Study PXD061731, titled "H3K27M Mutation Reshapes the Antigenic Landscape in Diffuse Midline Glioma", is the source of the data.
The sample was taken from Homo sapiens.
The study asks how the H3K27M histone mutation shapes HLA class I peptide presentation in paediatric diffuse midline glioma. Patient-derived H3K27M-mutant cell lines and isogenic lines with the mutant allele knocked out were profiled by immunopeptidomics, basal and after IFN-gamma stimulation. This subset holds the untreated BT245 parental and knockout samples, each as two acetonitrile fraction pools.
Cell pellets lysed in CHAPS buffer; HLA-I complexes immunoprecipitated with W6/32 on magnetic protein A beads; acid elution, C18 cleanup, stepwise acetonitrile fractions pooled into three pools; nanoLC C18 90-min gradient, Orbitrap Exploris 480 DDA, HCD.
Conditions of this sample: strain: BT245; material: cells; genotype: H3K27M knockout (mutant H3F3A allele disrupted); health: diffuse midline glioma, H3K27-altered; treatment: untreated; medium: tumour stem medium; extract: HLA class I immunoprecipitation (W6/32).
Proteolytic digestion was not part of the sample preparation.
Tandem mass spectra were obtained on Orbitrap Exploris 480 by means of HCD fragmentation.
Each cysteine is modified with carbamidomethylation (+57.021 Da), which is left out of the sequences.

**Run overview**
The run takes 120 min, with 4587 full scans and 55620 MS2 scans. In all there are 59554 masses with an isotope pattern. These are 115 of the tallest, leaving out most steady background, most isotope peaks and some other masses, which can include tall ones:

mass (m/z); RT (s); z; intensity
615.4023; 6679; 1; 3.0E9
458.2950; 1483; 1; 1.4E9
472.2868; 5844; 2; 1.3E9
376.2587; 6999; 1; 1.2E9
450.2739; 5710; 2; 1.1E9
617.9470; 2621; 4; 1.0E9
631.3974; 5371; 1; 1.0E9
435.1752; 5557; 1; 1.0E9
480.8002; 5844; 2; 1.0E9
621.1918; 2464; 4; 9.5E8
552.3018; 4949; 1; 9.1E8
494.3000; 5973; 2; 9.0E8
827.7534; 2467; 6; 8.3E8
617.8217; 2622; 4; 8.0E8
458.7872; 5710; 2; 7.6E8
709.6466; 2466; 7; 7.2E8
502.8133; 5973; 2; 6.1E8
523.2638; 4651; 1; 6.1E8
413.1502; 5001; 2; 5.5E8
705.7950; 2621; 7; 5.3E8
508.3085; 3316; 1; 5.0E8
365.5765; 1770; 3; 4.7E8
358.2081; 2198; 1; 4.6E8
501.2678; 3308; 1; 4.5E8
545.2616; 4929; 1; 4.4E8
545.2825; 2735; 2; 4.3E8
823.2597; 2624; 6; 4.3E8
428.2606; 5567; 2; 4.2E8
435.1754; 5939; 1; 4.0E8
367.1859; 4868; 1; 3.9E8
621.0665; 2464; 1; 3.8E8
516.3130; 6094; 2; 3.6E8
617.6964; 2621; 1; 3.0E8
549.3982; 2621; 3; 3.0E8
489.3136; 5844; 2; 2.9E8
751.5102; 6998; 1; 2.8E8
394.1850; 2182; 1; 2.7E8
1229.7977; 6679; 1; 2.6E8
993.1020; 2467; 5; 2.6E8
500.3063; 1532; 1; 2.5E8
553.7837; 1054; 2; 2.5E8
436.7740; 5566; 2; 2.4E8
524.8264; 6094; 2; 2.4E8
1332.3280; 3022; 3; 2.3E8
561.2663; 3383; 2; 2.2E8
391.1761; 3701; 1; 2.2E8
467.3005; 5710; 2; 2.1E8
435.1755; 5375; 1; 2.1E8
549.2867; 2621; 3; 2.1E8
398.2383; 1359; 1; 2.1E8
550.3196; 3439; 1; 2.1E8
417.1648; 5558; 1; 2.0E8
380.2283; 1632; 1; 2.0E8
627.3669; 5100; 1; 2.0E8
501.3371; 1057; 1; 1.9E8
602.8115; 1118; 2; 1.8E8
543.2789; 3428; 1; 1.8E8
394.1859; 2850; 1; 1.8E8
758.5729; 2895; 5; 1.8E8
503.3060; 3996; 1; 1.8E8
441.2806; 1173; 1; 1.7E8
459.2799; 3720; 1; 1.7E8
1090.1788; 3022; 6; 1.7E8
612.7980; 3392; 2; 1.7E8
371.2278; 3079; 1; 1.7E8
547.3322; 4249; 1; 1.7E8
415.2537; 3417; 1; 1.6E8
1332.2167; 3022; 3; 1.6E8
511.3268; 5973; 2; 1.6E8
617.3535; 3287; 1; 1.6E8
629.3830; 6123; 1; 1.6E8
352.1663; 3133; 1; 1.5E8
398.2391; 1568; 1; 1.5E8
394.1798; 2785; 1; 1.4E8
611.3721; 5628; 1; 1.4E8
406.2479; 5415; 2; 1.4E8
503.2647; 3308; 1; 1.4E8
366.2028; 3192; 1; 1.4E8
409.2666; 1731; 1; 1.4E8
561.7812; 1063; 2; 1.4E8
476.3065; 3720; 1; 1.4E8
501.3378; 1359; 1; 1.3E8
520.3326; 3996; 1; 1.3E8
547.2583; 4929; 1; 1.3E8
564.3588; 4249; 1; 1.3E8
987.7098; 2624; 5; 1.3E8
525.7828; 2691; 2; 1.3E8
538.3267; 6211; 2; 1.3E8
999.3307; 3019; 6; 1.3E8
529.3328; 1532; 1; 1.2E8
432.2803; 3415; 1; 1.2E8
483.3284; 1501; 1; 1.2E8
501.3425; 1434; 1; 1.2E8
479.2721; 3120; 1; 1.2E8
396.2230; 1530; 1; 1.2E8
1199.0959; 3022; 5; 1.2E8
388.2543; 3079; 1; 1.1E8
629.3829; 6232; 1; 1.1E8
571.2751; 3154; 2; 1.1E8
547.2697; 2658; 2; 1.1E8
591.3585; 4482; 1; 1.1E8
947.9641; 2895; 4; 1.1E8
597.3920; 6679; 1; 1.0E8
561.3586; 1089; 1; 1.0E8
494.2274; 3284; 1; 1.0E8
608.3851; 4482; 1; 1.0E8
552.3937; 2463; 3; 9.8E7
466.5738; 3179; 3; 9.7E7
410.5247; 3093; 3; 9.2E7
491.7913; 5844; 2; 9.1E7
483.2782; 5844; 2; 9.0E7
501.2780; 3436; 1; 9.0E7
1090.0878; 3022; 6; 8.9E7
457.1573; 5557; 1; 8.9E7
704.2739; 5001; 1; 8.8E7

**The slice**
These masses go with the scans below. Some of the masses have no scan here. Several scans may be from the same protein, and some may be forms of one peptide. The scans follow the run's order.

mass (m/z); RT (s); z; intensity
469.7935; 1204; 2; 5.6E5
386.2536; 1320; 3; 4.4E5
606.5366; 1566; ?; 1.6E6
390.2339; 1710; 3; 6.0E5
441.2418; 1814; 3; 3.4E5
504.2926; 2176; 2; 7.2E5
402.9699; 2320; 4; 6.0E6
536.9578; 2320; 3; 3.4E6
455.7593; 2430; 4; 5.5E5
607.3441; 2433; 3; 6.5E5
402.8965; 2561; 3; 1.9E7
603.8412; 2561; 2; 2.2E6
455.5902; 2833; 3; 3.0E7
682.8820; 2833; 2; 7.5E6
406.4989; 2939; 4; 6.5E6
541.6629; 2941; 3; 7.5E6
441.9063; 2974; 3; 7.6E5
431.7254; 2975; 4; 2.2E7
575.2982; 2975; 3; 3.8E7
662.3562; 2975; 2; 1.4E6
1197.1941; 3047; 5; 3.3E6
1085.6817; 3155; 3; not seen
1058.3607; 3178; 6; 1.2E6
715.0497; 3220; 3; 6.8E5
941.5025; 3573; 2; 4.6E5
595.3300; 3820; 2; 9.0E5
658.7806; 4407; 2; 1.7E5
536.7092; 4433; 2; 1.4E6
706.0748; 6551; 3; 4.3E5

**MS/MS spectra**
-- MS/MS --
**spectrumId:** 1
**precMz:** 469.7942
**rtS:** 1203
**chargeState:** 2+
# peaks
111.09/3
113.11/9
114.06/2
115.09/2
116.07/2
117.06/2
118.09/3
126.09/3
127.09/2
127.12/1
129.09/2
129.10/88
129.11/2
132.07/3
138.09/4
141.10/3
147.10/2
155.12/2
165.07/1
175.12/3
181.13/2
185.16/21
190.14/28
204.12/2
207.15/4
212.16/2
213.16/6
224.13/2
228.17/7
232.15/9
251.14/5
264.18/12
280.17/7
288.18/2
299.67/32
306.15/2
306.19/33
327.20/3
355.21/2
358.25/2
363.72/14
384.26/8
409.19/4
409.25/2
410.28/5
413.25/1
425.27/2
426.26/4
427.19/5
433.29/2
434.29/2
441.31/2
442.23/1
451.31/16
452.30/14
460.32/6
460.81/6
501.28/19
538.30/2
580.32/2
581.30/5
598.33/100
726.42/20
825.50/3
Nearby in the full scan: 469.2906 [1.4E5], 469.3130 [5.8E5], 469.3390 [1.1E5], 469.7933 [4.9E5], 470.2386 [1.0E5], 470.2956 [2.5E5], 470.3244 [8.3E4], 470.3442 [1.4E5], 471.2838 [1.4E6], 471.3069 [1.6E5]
Candidate: IVKPPASAR
Estimated probability: 99%
Identified fragments: 129.11 R immonium | 175.12 y1 | 185.16 a2 | 213.16 b2 | 228.17 int VK | 251.14 y5(2+) | 299.67 y6(2+) | 355.21 y7-NH3(2+) | 363.72 y7(2+) | 413.25 y8(2+) | 501.28 y5 | 580.32 y6-H2O | 581.30 y6-NH3 | 598.33 y6 | 726.42 y7 | 825.50 y8

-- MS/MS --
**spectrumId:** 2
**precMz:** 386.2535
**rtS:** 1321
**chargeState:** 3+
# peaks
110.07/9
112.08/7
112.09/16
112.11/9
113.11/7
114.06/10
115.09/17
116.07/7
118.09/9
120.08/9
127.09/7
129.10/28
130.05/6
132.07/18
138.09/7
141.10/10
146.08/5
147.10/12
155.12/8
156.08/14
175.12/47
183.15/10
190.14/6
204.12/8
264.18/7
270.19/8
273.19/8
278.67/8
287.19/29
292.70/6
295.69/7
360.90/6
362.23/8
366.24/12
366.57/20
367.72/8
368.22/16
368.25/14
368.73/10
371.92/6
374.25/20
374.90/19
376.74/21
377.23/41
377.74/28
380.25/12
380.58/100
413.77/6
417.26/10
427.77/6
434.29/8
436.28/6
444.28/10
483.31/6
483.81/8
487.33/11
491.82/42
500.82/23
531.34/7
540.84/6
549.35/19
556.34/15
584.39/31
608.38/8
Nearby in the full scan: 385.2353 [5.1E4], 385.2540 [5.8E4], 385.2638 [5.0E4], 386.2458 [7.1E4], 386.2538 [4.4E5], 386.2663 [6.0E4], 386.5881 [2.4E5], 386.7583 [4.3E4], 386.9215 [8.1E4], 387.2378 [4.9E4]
Candidate: RLFRPLAKR
Estimated probability: 99%
Identified fragments: 112.09 R-NH3 immonium | 120.08 F immonium | 127.09 b2-NH3(2+) | 175.12 y1 | 270.19 b2 | 278.67 b4-NH3(2+) | 287.19 b4(2+) | 292.70 y5(2+) | 362.23 y6-NH3(2+) | 374.25 y3 | 380.25 parent-H2O(3+) | 380.58 parent-NH3(3+) | 417.26 b3 | 427.77 b7(2+) | 444.28 y7(2+) | 487.33 y4 | 491.82 b8(2+) | 500.82 y8(2+) | 556.34 b4-NH3 | 584.39 y5

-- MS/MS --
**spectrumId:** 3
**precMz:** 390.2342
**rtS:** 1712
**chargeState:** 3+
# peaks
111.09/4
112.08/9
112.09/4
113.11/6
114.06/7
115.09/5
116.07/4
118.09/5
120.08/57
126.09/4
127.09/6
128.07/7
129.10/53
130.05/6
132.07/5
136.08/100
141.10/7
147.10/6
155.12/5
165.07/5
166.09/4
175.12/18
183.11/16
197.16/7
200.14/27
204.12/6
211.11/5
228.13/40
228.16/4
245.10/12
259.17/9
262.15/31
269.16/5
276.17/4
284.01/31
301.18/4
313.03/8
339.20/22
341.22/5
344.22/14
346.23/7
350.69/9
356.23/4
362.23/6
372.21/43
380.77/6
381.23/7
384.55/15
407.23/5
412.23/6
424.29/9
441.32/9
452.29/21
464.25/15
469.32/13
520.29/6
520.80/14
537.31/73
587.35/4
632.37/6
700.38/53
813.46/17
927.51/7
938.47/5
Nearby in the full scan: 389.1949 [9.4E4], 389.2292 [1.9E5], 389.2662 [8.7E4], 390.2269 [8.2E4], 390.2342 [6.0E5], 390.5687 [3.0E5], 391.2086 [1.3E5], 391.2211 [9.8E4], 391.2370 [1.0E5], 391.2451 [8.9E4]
Candidate: KLNIYFKSR
Estimated probability: 99%
Identified fragments: 112.09 R-NH3 immonium | 120.08 F immonium | 136.08 Y immonium | 175.12 y1 | 200.14 int LN-CO | 228.13 int LN | 262.15 y2 | 269.16 y4(2+) | 276.17 int FK | 339.20 b3-NH3 | 341.22 int LNI | 350.69 y5(2+) | 356.23 b3 | 384.55 parent-NH3(3+) | 407.23 y6(2+) | 441.32 a4 | 452.29 b4-NH3 | 464.25 y7(2+) | 469.32 b4 | 520.29 y4-NH3 | 520.80 y8(2+) | 537.31 y4 | 632.37 b5 | 700.38 y5 | 813.46 y6 | 927.51 y7

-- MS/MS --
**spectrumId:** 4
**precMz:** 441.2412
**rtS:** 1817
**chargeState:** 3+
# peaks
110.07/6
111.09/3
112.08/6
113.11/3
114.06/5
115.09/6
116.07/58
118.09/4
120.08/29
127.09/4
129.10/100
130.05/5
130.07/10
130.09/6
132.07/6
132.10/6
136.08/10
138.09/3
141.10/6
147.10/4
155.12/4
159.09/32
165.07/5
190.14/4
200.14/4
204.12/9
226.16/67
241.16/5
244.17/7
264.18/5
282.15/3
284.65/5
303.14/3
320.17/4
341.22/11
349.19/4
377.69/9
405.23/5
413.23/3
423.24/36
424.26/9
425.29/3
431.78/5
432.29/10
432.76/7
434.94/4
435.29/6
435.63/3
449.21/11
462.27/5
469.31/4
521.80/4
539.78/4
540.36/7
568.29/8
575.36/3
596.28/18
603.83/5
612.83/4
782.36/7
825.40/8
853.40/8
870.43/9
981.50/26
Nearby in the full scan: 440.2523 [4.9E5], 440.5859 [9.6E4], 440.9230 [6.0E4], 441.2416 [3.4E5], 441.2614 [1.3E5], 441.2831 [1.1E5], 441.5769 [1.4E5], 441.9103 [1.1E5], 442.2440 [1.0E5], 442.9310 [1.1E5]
Candidate: YREFWAKPKP
Estimated probability: 99%
Identified fragments: 116.07 y1 | 120.08 F immonium | 136.08 Y immonium | 159.09 W immonium | 226.16 y2-H2O | 244.17 y2 | 303.14 b2-NH3 | 320.17 b2 | 341.22 y3 | 425.29 int AKPK | 449.21 b3 | 469.31 y4 | 539.78 b8(2+) | 540.36 y5 | 568.29 a4 | 596.28 b4 | 603.83 b9(2+) | 782.36 b5 | 853.40 b6 | 981.50 b7

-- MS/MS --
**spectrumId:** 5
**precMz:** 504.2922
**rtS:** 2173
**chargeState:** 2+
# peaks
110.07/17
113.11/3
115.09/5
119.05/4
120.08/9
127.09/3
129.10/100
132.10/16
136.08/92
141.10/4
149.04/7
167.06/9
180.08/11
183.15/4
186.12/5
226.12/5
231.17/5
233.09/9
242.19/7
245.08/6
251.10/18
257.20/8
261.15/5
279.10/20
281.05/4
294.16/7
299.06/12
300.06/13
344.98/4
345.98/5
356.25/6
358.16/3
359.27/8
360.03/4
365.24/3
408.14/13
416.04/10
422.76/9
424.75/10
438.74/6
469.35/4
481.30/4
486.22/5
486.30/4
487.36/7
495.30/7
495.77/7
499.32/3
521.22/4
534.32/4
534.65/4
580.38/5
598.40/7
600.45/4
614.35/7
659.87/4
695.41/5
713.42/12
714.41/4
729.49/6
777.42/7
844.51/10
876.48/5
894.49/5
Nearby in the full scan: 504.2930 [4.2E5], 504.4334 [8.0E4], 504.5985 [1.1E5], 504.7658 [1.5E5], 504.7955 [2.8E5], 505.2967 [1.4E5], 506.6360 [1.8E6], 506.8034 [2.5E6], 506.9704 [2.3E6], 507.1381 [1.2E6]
Candidate: YDELKKVI
Estimated probability: 99%
Identified fragments: 132.10 y1 | 136.08 Y immonium | 231.17 y2 | 251.10 a2 | 279.10 b2 | 358.16 int DEL | 359.27 y3 | 365.24 y6(2+) | 408.14 b3 | 422.76 y7(2+) | 438.74 b7(2+) | 487.36 y4 | 499.32 int ELKK | 521.22 b4 | 600.45 y5 | 729.49 y6 | 777.42 b6 | 844.51 y7 | 876.48 b7

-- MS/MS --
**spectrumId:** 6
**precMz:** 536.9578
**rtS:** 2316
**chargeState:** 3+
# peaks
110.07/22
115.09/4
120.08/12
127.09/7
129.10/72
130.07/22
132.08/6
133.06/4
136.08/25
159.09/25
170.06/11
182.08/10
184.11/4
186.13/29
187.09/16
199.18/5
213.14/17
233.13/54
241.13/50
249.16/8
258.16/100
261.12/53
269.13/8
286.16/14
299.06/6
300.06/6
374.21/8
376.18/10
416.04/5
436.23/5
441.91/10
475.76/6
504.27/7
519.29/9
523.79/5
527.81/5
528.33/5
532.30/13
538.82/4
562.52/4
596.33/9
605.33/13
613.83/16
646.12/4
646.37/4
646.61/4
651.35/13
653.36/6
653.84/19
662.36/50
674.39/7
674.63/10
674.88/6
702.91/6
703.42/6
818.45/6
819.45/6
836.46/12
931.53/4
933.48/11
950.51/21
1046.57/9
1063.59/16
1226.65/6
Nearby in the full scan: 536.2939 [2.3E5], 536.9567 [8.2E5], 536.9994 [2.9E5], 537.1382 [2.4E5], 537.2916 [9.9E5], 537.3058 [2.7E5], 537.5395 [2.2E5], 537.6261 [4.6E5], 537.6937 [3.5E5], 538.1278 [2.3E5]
Candidate: WVPYINGKFKKDN
Estimated probability: 99%
Identified fragments: 120.08 F immonium | 133.06 y1 | 136.08 Y immonium | 159.09 W immonium | 233.13 int PY-CO | 258.16 a2 | 261.12 int PY | 286.16 b2 | 374.21 int PYI | 376.18 y3 | 441.91 y11(3+) | 475.76 y8(2+) | 504.27 y4 | 519.29 int FKKD | 523.79 y9-NH3(2+) | 532.30 y9(2+) | 613.83 y10(2+) | 651.35 y5 | 653.36 y11-H2O(2+) | 653.84 y11-NH3(2+) | 662.36 y11(2+) | 818.45 y7-H2O | 836.46 y7 | 933.48 y8-NH3 | 950.51 y8 | 1046.57 y9-NH3 | 1063.59 y9 | 1226.65 y10

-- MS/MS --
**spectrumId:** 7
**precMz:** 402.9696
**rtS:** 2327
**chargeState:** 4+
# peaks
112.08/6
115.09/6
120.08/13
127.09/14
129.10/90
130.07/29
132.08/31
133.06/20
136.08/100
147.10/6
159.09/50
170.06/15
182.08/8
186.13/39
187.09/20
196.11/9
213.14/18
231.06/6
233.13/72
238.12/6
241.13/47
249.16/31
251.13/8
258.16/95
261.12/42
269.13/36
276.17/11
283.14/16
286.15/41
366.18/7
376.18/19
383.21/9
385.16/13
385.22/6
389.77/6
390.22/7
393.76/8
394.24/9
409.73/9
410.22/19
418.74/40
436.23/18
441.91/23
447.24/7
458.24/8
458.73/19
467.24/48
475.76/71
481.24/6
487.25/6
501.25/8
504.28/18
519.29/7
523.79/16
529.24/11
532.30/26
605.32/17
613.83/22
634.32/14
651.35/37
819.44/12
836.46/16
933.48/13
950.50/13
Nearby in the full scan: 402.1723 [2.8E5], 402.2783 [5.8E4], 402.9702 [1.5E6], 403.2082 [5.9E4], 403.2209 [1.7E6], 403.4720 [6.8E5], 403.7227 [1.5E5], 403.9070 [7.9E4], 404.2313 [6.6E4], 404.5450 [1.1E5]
Same neutral mass as scan 6, at another charge and at about the same time. Recurring here: that scan's y4, y5, y7, y8, y8(2+), y9(2+), y10(2+) and y11(3+).
Candidate: WVPYINGKFKKDN
Estimated probability: 99%
Identified fragments: 120.08 F immonium | 133.06 y1 | 136.08 Y immonium | 159.09 W immonium | 231.06 y2-NH3 | 233.13 int PY-CO | 258.16 a2 | 261.12 int PY | 276.17 int KF | 286.15 b2 | 376.18 y3 | 383.21 b3 | 390.22 y6(2+) | 409.73 y7-H2O(2+) | 410.22 y7-NH3(2+) | 418.74 y7(2+) | 441.91 y11(3+) | 447.24 int NGKF | 467.24 y8-NH3(2+) | 475.76 y8(2+) | 487.25 y4-NH3 | 504.28 y4 | 519.29 int FKKD | 523.79 y9-NH3(2+) | 532.30 y9(2+) | 613.83 y10(2+) | 634.32 y5-NH3 | 651.35 y5 | 819.44 y7-NH3 | 836.46 y7 | 933.48 y8-NH3 | 950.50 y8

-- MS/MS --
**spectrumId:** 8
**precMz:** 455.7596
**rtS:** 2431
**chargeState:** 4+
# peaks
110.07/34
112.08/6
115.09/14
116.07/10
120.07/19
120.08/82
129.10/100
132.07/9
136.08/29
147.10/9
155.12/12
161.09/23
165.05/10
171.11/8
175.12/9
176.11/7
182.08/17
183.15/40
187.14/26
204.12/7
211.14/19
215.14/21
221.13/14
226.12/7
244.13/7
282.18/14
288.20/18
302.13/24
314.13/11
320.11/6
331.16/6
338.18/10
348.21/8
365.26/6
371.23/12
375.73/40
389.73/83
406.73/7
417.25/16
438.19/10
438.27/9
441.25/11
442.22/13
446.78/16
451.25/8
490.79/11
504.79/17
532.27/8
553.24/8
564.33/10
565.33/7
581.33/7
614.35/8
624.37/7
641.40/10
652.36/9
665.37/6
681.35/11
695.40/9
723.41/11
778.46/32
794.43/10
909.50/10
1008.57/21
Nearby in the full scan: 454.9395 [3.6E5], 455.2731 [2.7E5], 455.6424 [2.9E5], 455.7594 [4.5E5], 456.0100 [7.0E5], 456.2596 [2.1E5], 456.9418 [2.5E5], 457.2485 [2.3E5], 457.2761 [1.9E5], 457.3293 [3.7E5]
Candidate: LTIKGAGHMVPTDKPLAA
Estimated probability: 90%
Identified fragments: 110.07 H immonium | 161.09 y2 | 187.14 a2 | 215.14 b2 | 282.18 int PLA | 314.13 int PTD | 371.23 y4 | 389.73 b8(2+) | 406.73 y8(2+) | 504.79 b10(2+) | 614.35 y6 | 624.37 b7-NH3 | 641.40 b7 | 652.36 int PTDKPL | 778.46 b8 | 794.43 y8-H2O | 909.50 b9 | 1008.57 b10

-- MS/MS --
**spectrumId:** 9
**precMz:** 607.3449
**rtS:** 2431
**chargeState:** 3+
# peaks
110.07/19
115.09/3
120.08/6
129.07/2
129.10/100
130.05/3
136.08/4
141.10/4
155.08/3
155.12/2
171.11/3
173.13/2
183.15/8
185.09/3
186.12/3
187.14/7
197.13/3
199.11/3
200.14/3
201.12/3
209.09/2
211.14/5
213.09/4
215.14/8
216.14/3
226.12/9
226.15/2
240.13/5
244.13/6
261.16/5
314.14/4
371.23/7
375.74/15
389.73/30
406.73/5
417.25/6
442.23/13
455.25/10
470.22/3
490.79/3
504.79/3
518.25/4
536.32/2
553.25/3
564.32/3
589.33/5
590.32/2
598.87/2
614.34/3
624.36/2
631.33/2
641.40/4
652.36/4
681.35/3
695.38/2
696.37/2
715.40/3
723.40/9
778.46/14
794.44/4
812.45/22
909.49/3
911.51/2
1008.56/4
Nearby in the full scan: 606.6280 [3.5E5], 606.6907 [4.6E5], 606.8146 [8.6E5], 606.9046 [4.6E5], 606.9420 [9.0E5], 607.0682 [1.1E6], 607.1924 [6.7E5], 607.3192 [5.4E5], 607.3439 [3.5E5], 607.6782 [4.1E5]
Same neutral mass as scan 8, at another charge and at about the same time. Recurring here: that scan's b2, b7, b8, b8(2+), b10, b10(2+), y4 and y8(2+).
Candidate: LTIKGAGHMVPTDKPLAA
Estimated probability: 90%
Identified fragments: 110.07 H immonium | 187.14 a2 | 197.13 b2-H2O | 215.14 b2 | 314.14 int PTD | 371.23 y4 | 389.73 b8(2+) | 406.73 y8(2+) | 442.23 int PTDK | 455.25 b9(2+) | 504.79 b10(2+) | 641.40 b7 | 652.36 int PTDKPL | 715.40 y7 | 778.46 b8 | 794.44 y8-H2O | 812.45 y8 | 1008.56 b10

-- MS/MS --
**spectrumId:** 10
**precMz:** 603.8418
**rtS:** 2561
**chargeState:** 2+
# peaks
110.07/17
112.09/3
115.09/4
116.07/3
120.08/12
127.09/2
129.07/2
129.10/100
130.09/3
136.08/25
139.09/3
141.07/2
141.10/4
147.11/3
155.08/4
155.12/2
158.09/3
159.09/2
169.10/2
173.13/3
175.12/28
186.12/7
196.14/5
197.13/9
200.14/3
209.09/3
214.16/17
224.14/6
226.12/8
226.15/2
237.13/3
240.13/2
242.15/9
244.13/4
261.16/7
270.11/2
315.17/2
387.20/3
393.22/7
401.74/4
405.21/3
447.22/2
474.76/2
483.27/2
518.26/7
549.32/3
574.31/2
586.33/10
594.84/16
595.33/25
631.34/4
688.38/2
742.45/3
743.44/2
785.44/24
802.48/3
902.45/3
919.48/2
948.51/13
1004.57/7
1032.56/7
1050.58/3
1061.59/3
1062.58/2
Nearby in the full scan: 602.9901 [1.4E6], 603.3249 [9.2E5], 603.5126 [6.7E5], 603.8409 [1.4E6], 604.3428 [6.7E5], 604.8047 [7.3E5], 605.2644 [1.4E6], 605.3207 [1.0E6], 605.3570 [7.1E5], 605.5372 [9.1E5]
Candidate: QLYPRNFLR
Estimated probability: 99%
Identified fragments: 112.09 R-NH3 immonium | 120.08 F immonium | 136.08 Y immonium | 158.09 y1-NH3 | 175.12 y1 | 214.16 a2 | 224.14 b2-H2O | 242.15 b2 | 387.20 b3-H2O | 393.22 y6-NH3(2+) | 401.74 y6(2+) | 405.21 b3 | 474.76 y7-NH3(2+) | 483.27 y7(2+) | 549.32 y4 | 594.84 parent-H2O(2+) | 595.33 parent-NH3(2+) | 688.38 y5-NH3 | 785.44 y6-NH3 | 802.48 y6 | 902.45 b7-NH3 | 919.48 b7 | 948.51 y7-NH3 | 1004.57 a8 | 1032.56 b8 | 1061.59 y8-NH3

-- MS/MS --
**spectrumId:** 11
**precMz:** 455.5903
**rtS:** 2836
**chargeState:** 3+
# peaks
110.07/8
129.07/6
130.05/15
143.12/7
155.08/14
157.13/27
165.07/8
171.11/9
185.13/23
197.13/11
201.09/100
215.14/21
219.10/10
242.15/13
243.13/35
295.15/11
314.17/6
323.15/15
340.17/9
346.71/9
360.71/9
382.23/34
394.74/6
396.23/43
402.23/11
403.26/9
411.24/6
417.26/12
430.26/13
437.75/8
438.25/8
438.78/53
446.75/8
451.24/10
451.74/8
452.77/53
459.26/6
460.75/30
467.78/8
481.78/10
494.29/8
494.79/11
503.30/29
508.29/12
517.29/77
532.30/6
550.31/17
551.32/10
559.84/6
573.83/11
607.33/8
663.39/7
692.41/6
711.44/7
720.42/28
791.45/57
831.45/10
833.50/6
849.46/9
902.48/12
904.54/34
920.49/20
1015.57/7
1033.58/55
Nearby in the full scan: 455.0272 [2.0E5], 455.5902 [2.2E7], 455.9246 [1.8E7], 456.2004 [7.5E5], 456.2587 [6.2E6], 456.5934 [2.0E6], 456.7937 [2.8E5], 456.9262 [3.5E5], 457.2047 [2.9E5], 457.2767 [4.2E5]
Candidate: AGGHKVGLALELEA
Estimated probability: 99%
Identified fragments: 110.07 H immonium | 129.07 b2 | 143.12 int GL-CO | 157.13 int LA-CO | 171.11 int GL | 185.13 int LA | 201.09 y2-H2O | 215.14 int LE-CO | 219.10 y2 | 242.15 int GLA | 243.13 int LE | 295.15 a4 | 314.17 y3-H2O | 323.15 b4 | 360.71 b8(2+) | 396.23 b9(2+) | 451.24 b5 | 452.77 b10(2+) | 508.29 b11-H2O(2+) | 517.29 b11(2+) | 532.30 b6-H2O | 550.31 b6 | 573.83 b12(2+) | 607.33 b7 | 720.42 b8 | 791.45 b9 | 904.54 b10 | 1015.57 b11-H2O | 1033.58 b11

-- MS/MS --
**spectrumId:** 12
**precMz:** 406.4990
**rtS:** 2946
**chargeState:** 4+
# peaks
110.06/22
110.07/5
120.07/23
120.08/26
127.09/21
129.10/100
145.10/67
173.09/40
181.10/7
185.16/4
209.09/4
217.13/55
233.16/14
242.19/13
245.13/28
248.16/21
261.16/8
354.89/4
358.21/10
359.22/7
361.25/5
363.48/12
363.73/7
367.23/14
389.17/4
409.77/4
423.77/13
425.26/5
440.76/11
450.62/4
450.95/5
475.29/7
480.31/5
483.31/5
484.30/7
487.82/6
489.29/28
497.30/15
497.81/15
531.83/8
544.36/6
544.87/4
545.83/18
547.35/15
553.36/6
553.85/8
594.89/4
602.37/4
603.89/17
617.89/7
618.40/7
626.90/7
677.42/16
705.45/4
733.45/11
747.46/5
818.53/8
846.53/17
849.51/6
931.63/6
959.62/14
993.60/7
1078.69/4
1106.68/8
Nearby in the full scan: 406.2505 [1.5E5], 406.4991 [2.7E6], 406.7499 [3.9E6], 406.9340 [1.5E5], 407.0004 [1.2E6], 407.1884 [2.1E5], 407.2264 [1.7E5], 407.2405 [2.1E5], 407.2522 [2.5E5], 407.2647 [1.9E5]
Candidate: ATPFLVVRHQLLKT
Estimated probability: 99%
Identified fragments: 110.07 H immonium | 120.07 y1 | 120.08 F immonium | 145.10 a2 | 173.09 b2 | 248.16 y2 | 358.21 int PFL | 361.25 y3 | 363.48 y12(4+) | 363.73 y12(4+) M+1 | 484.30 y12(3+) | 497.81 y8(2+) | 547.35 y9(2+) | 594.89 y10-H2O(2+) | 603.89 y10(2+) | 677.42 y11(2+)

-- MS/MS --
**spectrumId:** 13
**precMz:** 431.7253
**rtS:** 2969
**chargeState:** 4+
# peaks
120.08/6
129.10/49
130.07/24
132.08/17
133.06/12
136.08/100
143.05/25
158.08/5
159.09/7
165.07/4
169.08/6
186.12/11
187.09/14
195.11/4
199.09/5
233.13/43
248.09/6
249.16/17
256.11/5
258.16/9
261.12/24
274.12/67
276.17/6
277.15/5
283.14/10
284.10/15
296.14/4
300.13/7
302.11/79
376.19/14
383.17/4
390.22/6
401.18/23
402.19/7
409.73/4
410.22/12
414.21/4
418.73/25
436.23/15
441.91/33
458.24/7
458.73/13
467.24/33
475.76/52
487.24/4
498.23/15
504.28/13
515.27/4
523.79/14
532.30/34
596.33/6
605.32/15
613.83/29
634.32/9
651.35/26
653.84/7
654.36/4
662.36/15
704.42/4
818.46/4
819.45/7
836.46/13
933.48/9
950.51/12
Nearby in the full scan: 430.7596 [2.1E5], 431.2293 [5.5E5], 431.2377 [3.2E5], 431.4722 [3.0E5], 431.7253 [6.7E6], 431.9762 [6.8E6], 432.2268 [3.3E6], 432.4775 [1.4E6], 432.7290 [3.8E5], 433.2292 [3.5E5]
Compared with scan 6, the neutral mass is about 115.02 Da heavier. Recurring here: scan 6's y5, y7, y8, y8(2+), y9(2+), y10(2+), y11(2+) and y11(3+). Shifted by that mass: scan 6's b2 to 401.18 (b3 here).
Candidate: DWVPYINGKFKKDN
Estimated probability: 99%
Identified fragments: 120.08 F immonium | 133.06 y1 | 136.08 Y immonium | 159.09 W immonium | 186.12 int GK | 233.13 int PY-CO | 248.09 y2 | 249.16 int YI-CO | 261.12 int PY | 274.12 a2 | 276.17 int KF | 277.15 int YI | 302.11 b2 | 376.19 y3 | 383.17 b3-H2O | 390.22 y6(2+) | 401.18 b3 | 409.73 y7-H2O(2+) | 410.22 y7-NH3(2+) | 418.73 y7(2+) | 441.91 y11(3+) | 467.24 y8-NH3(2+) | 475.76 y8(2+) | 498.23 b4 | 504.28 y4 | 523.79 y9-NH3(2+) | 532.30 y9(2+) | 605.32 y10-NH3(2+) | 613.83 y10(2+) | 634.32 y5-NH3 | 651.35 y5 | 653.84 y11-NH3(2+) | 662.36 y11(2+) | 836.46 y7 | 933.48 y8-NH3 | 950.51 y8

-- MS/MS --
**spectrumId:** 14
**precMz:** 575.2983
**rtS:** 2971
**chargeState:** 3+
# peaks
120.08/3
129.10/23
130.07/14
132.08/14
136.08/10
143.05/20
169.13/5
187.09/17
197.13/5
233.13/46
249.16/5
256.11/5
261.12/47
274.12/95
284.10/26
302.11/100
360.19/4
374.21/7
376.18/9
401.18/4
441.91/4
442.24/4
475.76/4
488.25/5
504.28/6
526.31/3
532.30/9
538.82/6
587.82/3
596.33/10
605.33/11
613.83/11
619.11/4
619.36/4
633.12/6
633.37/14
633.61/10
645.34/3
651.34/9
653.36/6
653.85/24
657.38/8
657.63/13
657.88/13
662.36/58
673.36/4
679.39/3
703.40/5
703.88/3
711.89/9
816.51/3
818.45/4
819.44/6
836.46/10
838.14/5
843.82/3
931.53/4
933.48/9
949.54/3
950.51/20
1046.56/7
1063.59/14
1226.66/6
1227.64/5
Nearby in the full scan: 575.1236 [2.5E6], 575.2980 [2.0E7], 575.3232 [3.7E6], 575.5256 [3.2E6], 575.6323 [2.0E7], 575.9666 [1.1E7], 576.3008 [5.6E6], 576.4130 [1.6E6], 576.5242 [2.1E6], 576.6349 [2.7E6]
Same neutral mass as scan 13, at another charge and at about the same time. Shared peaks include that scan's y5, y7, y8, y8(2+), y9(2+), y10(2+), y11(2+) and y11(3+).
Candidate: DWVPYINGKFKKDN
Estimated probability: 99%
Identified fragments: 120.08 F immonium | 136.08 Y immonium | 169.13 int VP-CO | 197.13 int VP | 233.13 int PY-CO | 261.12 int PY | 274.12 a2 | 284.10 b2-H2O | 302.11 b2 | 360.19 int VPY | 374.21 int PYI | 376.18 y3 | 401.18 b3 | 441.91 y11(3+) | 442.24 y11(3+) M+1 | 475.76 y8(2+) | 488.25 int PYIN | 504.28 y4 | 532.30 y9(2+) | 613.83 y10(2+) | 651.34 y5 | 653.85 y11-NH3(2+) | 662.36 y11(2+) | 673.36 int PYINGK | 711.89 y12(2+) | 818.45 y7-H2O | 836.46 y7 | 933.48 y8-NH3 | 950.51 y8 | 1046.56 y9-NH3 | 1063.59 y9 | 1226.66 y10

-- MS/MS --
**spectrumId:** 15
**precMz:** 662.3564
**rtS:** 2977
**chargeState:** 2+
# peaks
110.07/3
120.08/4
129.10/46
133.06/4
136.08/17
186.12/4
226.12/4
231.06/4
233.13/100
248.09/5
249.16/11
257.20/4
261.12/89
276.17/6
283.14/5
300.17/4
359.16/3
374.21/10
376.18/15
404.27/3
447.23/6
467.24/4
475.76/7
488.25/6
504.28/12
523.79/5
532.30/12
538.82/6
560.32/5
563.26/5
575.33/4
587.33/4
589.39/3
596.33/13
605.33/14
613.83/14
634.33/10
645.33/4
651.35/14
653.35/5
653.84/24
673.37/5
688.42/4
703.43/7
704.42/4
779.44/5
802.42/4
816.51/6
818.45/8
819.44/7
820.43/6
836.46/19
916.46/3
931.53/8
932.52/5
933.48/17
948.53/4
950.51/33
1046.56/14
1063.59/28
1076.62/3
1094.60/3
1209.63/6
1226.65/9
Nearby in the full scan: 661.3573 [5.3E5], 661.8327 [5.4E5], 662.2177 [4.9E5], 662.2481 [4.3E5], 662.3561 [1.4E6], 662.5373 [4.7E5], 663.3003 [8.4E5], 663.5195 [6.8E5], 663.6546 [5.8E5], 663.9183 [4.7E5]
Compared with scan 7, this peptide measures about 285.15 Da lighter. The peaks in common include scan 7's y3, y4, y5, y7, y8, y8(2+), y9(2+) and y10(2+).
Candidate: PYINGKFKKDN
Estimated probability: 99%
Identified fragments: 120.08 F immonium | 133.06 y1 | 136.08 Y immonium | 186.12 int GK | 231.06 y2-NH3 | 233.13 a2 | 248.09 y2 | 257.20 int KK | 261.12 b2 | 276.17 int KF | 300.17 int NGK | 359.16 y3-NH3 | 374.21 b3 | 376.18 y3 | 404.27 int KFK | 447.23 int NGKF | 467.24 y8-NH3(2+) | 475.76 y8(2+) | 488.25 b4 | 504.28 y4 | 523.79 y9-NH3(2+) | 532.30 y9(2+) | 538.82 b9(2+) | 587.33 b10-H2O(2+) | 596.33 b10(2+) | 613.83 y10(2+) | 634.33 y5-NH3 | 651.35 y5 | 653.35 parent-H2O(2+) | 653.84 parent-NH3(2+) | 673.37 b6 | 779.44 y6 | 802.42 b7-H2O | 818.45 y7-H2O | 819.44 y7-NH3 | 820.43 b7 | 836.46 y7 | 933.48 y8-NH3 | 948.53 b8 | 950.51 y8 | 1046.56 y9-NH3 | 1063.59 y9 | 1076.62 b9 | 1209.63 y10-NH3 | 1226.65 y10

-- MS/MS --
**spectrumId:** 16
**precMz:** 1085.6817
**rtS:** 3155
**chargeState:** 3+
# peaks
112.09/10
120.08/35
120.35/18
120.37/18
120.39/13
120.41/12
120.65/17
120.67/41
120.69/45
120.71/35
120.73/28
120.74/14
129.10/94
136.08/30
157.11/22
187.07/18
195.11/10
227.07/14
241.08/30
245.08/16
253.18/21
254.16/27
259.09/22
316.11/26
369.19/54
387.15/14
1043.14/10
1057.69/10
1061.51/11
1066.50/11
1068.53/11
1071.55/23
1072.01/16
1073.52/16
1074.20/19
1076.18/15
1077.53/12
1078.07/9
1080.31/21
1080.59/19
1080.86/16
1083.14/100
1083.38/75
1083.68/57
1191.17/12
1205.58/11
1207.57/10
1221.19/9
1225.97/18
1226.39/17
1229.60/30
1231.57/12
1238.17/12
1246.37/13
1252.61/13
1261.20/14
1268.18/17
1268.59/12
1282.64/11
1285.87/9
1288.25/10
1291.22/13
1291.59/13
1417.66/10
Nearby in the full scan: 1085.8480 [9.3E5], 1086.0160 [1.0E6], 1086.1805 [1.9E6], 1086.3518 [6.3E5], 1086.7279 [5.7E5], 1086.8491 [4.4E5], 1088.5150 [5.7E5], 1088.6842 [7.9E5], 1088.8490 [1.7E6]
Candidate: none found

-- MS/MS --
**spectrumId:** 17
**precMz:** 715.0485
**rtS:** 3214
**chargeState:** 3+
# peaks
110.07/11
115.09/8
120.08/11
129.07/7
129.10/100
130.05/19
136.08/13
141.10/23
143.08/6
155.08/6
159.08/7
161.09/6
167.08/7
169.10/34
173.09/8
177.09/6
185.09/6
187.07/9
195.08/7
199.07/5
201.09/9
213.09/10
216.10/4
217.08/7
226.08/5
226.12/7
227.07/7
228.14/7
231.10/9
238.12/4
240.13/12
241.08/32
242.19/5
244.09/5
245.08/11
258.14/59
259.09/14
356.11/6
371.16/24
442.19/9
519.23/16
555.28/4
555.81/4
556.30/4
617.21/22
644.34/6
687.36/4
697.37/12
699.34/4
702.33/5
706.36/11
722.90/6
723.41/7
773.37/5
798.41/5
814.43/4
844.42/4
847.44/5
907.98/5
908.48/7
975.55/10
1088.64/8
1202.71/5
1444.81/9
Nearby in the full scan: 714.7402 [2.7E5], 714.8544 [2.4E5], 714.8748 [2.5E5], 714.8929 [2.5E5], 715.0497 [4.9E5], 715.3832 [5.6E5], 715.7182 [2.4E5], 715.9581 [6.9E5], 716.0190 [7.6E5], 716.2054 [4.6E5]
Candidate: IKYIKDDVILNEPSADAPAA
Estimated probability: 90%
Identified fragments: 136.08 Y immonium | 143.08 y2-H2O | 161.09 y2 | 240.13 y3-H2O | 242.19 b2 | 258.14 y3 | 699.34 y8 | 722.90 b12(2+) | 723.41 b12(2+) M+1 | 907.98 b16(2+) | 908.48 b16(2+) M+1 | 975.55 b8 | 1088.64 b9 | 1444.81 b12

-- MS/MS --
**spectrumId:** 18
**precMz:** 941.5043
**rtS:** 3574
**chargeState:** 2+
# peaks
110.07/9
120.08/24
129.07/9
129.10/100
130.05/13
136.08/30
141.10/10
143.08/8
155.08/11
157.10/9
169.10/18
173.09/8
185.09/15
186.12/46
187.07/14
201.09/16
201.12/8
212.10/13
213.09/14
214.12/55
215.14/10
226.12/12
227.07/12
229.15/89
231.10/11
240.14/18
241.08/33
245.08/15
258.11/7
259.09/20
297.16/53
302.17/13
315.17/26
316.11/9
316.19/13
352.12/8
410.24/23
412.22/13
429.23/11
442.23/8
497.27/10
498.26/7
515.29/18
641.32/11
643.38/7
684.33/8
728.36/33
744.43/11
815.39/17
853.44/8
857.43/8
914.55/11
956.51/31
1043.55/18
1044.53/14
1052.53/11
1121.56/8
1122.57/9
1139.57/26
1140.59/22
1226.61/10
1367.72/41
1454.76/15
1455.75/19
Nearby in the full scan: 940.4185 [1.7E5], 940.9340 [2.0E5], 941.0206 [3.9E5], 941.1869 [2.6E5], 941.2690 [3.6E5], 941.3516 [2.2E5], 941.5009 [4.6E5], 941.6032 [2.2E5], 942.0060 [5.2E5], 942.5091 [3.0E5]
Candidate: NVTLSPNLSPDTKQASPL
Estimated probability: 99%
Identified fragments: 186.12 a2 | 214.12 b2 | 229.15 y2 | 297.16 b3-H2O | 302.17 int TLS | 315.17 b3 | 316.19 y3 | 410.24 b4-H2O | 412.22 int LSPN | 442.23 int PDTK | 497.27 b5-H2O | 498.26 b5-NH3 | 515.29 b5 | 643.38 y6 | 744.43 y7 | 956.51 y9 | 1043.55 y10 | 1121.56 b11-NH3 | 1122.57 b11-NH3 M+1 | 1367.72 b13 | 1454.76 y14 | 1455.75 y14 M+1

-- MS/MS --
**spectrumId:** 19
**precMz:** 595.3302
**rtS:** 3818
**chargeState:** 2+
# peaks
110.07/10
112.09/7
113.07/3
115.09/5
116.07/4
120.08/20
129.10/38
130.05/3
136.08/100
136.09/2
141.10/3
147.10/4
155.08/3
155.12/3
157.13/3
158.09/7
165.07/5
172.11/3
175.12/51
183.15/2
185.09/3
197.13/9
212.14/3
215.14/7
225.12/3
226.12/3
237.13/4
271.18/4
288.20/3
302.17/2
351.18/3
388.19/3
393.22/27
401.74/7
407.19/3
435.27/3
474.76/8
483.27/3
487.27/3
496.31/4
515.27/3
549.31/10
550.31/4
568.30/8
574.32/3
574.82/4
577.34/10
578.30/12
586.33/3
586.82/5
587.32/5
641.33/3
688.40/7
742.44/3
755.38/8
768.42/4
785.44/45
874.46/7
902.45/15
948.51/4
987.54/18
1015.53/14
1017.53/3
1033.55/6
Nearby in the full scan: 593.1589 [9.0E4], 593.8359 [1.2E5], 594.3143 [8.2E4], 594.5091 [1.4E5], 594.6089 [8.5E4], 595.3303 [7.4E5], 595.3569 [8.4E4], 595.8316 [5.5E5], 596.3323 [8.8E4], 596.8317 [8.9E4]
Relative to scan 10, the neutral mass is about 17.02 Da lighter. Recurring here: scan 10's y1, y4, y6(2+) and y7(2+). Shifted by that mass: that scan's b2 to 225.12, b3 to 388.19, b7 to 902.45, b8 to 1015.53.
Candidate: (pyro)-QLYPRNFLR
Estimated probability: 99%
Identified fragments: 112.09 R-NH3 immonium | 120.08 F immonium | 136.08 Y immonium | 158.09 y1-NH3 | 175.12 y1 | 197.13 a2 | 225.12 b2 | 271.18 y2-NH3 | 288.20 y2 | 388.19 b3 | 393.22 y6-NH3(2+) | 401.74 y6(2+) | 435.27 y3 | 474.76 y7-NH3(2+) | 483.27 y7(2+) | 549.31 y4 | 586.33 parent-H2O(2+) | 586.82 parent-NH3(2+) | 641.33 b5 | 688.40 y5-NH3 | 755.38 b6 | 785.44 y6-NH3 | 874.46 a7 | 902.45 b7 | 948.51 y7-NH3 | 987.54 a8 | 1015.53 b8

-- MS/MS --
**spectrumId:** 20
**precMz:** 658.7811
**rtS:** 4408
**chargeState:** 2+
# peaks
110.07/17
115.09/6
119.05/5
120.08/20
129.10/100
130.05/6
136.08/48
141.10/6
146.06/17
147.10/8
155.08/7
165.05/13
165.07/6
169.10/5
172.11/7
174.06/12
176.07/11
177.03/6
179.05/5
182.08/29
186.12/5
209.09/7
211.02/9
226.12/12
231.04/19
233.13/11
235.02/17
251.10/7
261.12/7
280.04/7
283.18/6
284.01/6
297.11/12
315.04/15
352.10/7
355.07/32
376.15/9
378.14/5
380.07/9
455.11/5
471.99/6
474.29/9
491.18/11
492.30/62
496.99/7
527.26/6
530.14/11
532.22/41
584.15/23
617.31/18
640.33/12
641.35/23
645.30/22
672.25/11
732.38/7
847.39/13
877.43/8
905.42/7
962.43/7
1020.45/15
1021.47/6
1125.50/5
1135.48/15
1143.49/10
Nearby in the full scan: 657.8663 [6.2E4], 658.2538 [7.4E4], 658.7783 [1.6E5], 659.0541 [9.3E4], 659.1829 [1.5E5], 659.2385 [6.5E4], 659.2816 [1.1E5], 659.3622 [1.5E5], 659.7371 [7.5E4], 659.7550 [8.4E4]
Candidate: (ac)-MDSRIPYDDY
Estimated probability: 99%
Identified fragments: 136.08 Y immonium | 146.06 a1 | 174.06 b1 | 182.08 y1 | 297.11 y2 | 376.15 int PYD | 491.18 int PYDD | 532.22 b4 | 617.31 a5 | 645.30 b5 | 672.25 y5 | 905.42 b7 | 1020.45 b8 | 1135.48 b9 | 1143.49 y9

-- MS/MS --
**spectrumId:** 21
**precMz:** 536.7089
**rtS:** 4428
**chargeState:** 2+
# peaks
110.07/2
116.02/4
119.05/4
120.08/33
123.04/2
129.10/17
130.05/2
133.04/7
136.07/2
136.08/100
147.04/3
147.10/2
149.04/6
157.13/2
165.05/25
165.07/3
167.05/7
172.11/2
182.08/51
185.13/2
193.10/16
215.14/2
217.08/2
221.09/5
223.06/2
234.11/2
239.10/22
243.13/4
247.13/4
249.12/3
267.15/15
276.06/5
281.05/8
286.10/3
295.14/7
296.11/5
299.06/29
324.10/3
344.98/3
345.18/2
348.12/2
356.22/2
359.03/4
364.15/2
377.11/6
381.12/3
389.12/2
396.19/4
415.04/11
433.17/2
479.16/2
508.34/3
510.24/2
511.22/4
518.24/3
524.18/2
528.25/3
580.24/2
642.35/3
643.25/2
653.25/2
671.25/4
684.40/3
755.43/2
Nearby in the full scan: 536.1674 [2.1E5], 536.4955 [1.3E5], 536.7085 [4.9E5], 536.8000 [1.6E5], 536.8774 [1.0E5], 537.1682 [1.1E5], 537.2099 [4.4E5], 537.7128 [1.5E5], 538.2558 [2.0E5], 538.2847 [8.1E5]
Candidate: no reliable match

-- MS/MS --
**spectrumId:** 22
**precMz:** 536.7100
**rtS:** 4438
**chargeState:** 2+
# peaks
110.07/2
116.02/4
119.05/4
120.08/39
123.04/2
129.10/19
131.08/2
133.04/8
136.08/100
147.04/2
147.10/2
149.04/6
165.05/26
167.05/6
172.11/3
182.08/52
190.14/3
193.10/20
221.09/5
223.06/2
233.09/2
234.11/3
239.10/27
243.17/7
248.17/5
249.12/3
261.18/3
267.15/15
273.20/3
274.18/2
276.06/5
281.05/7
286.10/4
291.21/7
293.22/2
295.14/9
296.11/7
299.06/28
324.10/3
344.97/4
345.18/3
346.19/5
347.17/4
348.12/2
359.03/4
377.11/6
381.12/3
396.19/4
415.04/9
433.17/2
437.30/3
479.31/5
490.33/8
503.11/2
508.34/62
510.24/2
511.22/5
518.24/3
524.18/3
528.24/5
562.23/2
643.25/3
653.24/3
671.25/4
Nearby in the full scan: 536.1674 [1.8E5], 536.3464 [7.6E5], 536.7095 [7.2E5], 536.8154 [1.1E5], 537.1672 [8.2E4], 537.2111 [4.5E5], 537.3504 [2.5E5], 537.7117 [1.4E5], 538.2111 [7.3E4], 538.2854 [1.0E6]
Candidate: not identified

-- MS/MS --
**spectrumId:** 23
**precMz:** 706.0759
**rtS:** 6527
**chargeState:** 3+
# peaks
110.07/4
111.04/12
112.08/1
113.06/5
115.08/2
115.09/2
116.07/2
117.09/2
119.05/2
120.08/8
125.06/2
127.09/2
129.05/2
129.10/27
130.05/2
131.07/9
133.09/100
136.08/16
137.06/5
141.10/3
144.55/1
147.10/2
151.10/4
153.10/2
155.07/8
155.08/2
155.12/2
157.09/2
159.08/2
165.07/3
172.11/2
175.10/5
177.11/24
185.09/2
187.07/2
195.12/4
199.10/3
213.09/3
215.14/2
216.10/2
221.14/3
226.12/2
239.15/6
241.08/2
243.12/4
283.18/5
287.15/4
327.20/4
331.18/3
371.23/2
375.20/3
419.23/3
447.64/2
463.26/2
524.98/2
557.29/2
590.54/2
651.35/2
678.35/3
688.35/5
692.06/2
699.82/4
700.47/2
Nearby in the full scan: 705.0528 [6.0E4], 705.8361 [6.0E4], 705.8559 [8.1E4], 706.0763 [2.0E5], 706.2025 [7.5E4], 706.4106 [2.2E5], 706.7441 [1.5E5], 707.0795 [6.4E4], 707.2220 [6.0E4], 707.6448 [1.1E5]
Candidate: unassigned

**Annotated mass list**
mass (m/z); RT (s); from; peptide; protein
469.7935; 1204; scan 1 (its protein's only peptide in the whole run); IVKPPASAR; TTLL4 (rests on one peptide)
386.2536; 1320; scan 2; RLFRPLAKR; CERS1
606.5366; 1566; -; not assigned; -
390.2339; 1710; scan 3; KLNIYFKSR; CERS1
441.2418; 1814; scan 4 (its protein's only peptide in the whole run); YREFWAKPKP; HIGD1A (rests on one peptide)
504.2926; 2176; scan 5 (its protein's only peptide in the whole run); YDELKKVI; SLC25A6 (rests on one peptide)
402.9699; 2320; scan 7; WVPYINGKFKKDN; UQCR11
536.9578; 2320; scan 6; WVPYINGKFKKDN; UQCR11
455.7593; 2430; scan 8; LTIKGAGHMVPTDKPLAA; CTSA
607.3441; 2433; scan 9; LTIKGAGHMVPTDKPLAA; CTSA
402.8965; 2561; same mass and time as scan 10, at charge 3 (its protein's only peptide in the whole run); QLYPRNFLR; MRPL41 (rests on one peptide)
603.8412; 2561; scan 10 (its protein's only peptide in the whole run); QLYPRNFLR; MRPL41 (rests on one peptide)
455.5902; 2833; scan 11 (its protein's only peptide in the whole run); AGGHKVGLALELEA; VDAC2 (rests on one peptide)
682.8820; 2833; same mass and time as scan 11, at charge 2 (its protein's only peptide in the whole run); AGGHKVGLALELEA; VDAC2 (rests on one peptide)
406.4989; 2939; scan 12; ATPFLVVRHQLLKT; COX7C
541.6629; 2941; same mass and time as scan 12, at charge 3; ATPFLVVRHQLLKT; COX7C
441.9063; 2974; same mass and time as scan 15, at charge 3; PYINGKFKKDN; UQCR11
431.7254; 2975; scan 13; DWVPYINGKFKKDN; UQCR11
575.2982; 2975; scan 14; DWVPYINGKFKKDN; UQCR11
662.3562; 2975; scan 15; PYINGKFKKDN; UQCR11
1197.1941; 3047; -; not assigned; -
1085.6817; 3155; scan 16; not assigned; -
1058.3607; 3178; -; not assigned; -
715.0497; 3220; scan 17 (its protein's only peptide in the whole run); IKYIKDDVILNEPSADAPAA; ITM2B (rests on one peptide)
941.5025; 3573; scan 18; NVTLSPNLSPDTKQASPL; FARP1
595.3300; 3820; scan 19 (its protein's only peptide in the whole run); (pyro)-QLYPRNFLR; MRPL41 (rests on one peptide)
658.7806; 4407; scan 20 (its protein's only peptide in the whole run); (ac)-MDSRIPYDDY; PDZD11 (rests on one peptide)
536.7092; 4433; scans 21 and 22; not assigned; -
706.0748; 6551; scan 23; not assigned; -

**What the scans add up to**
- Scans 2 and 3: 2 peptides of Ceramide synthase 1 (CERS1, P27544). These scans cover residues 80-88 and 220-228 of its 350 residues.
- Scans 6, 7, 13, 14 and 15: 3 peptides of Cytochrome b-c1 complex subunit 10 (UQCR11, O14957). These scans cover residues 43-56 of its 56 residues.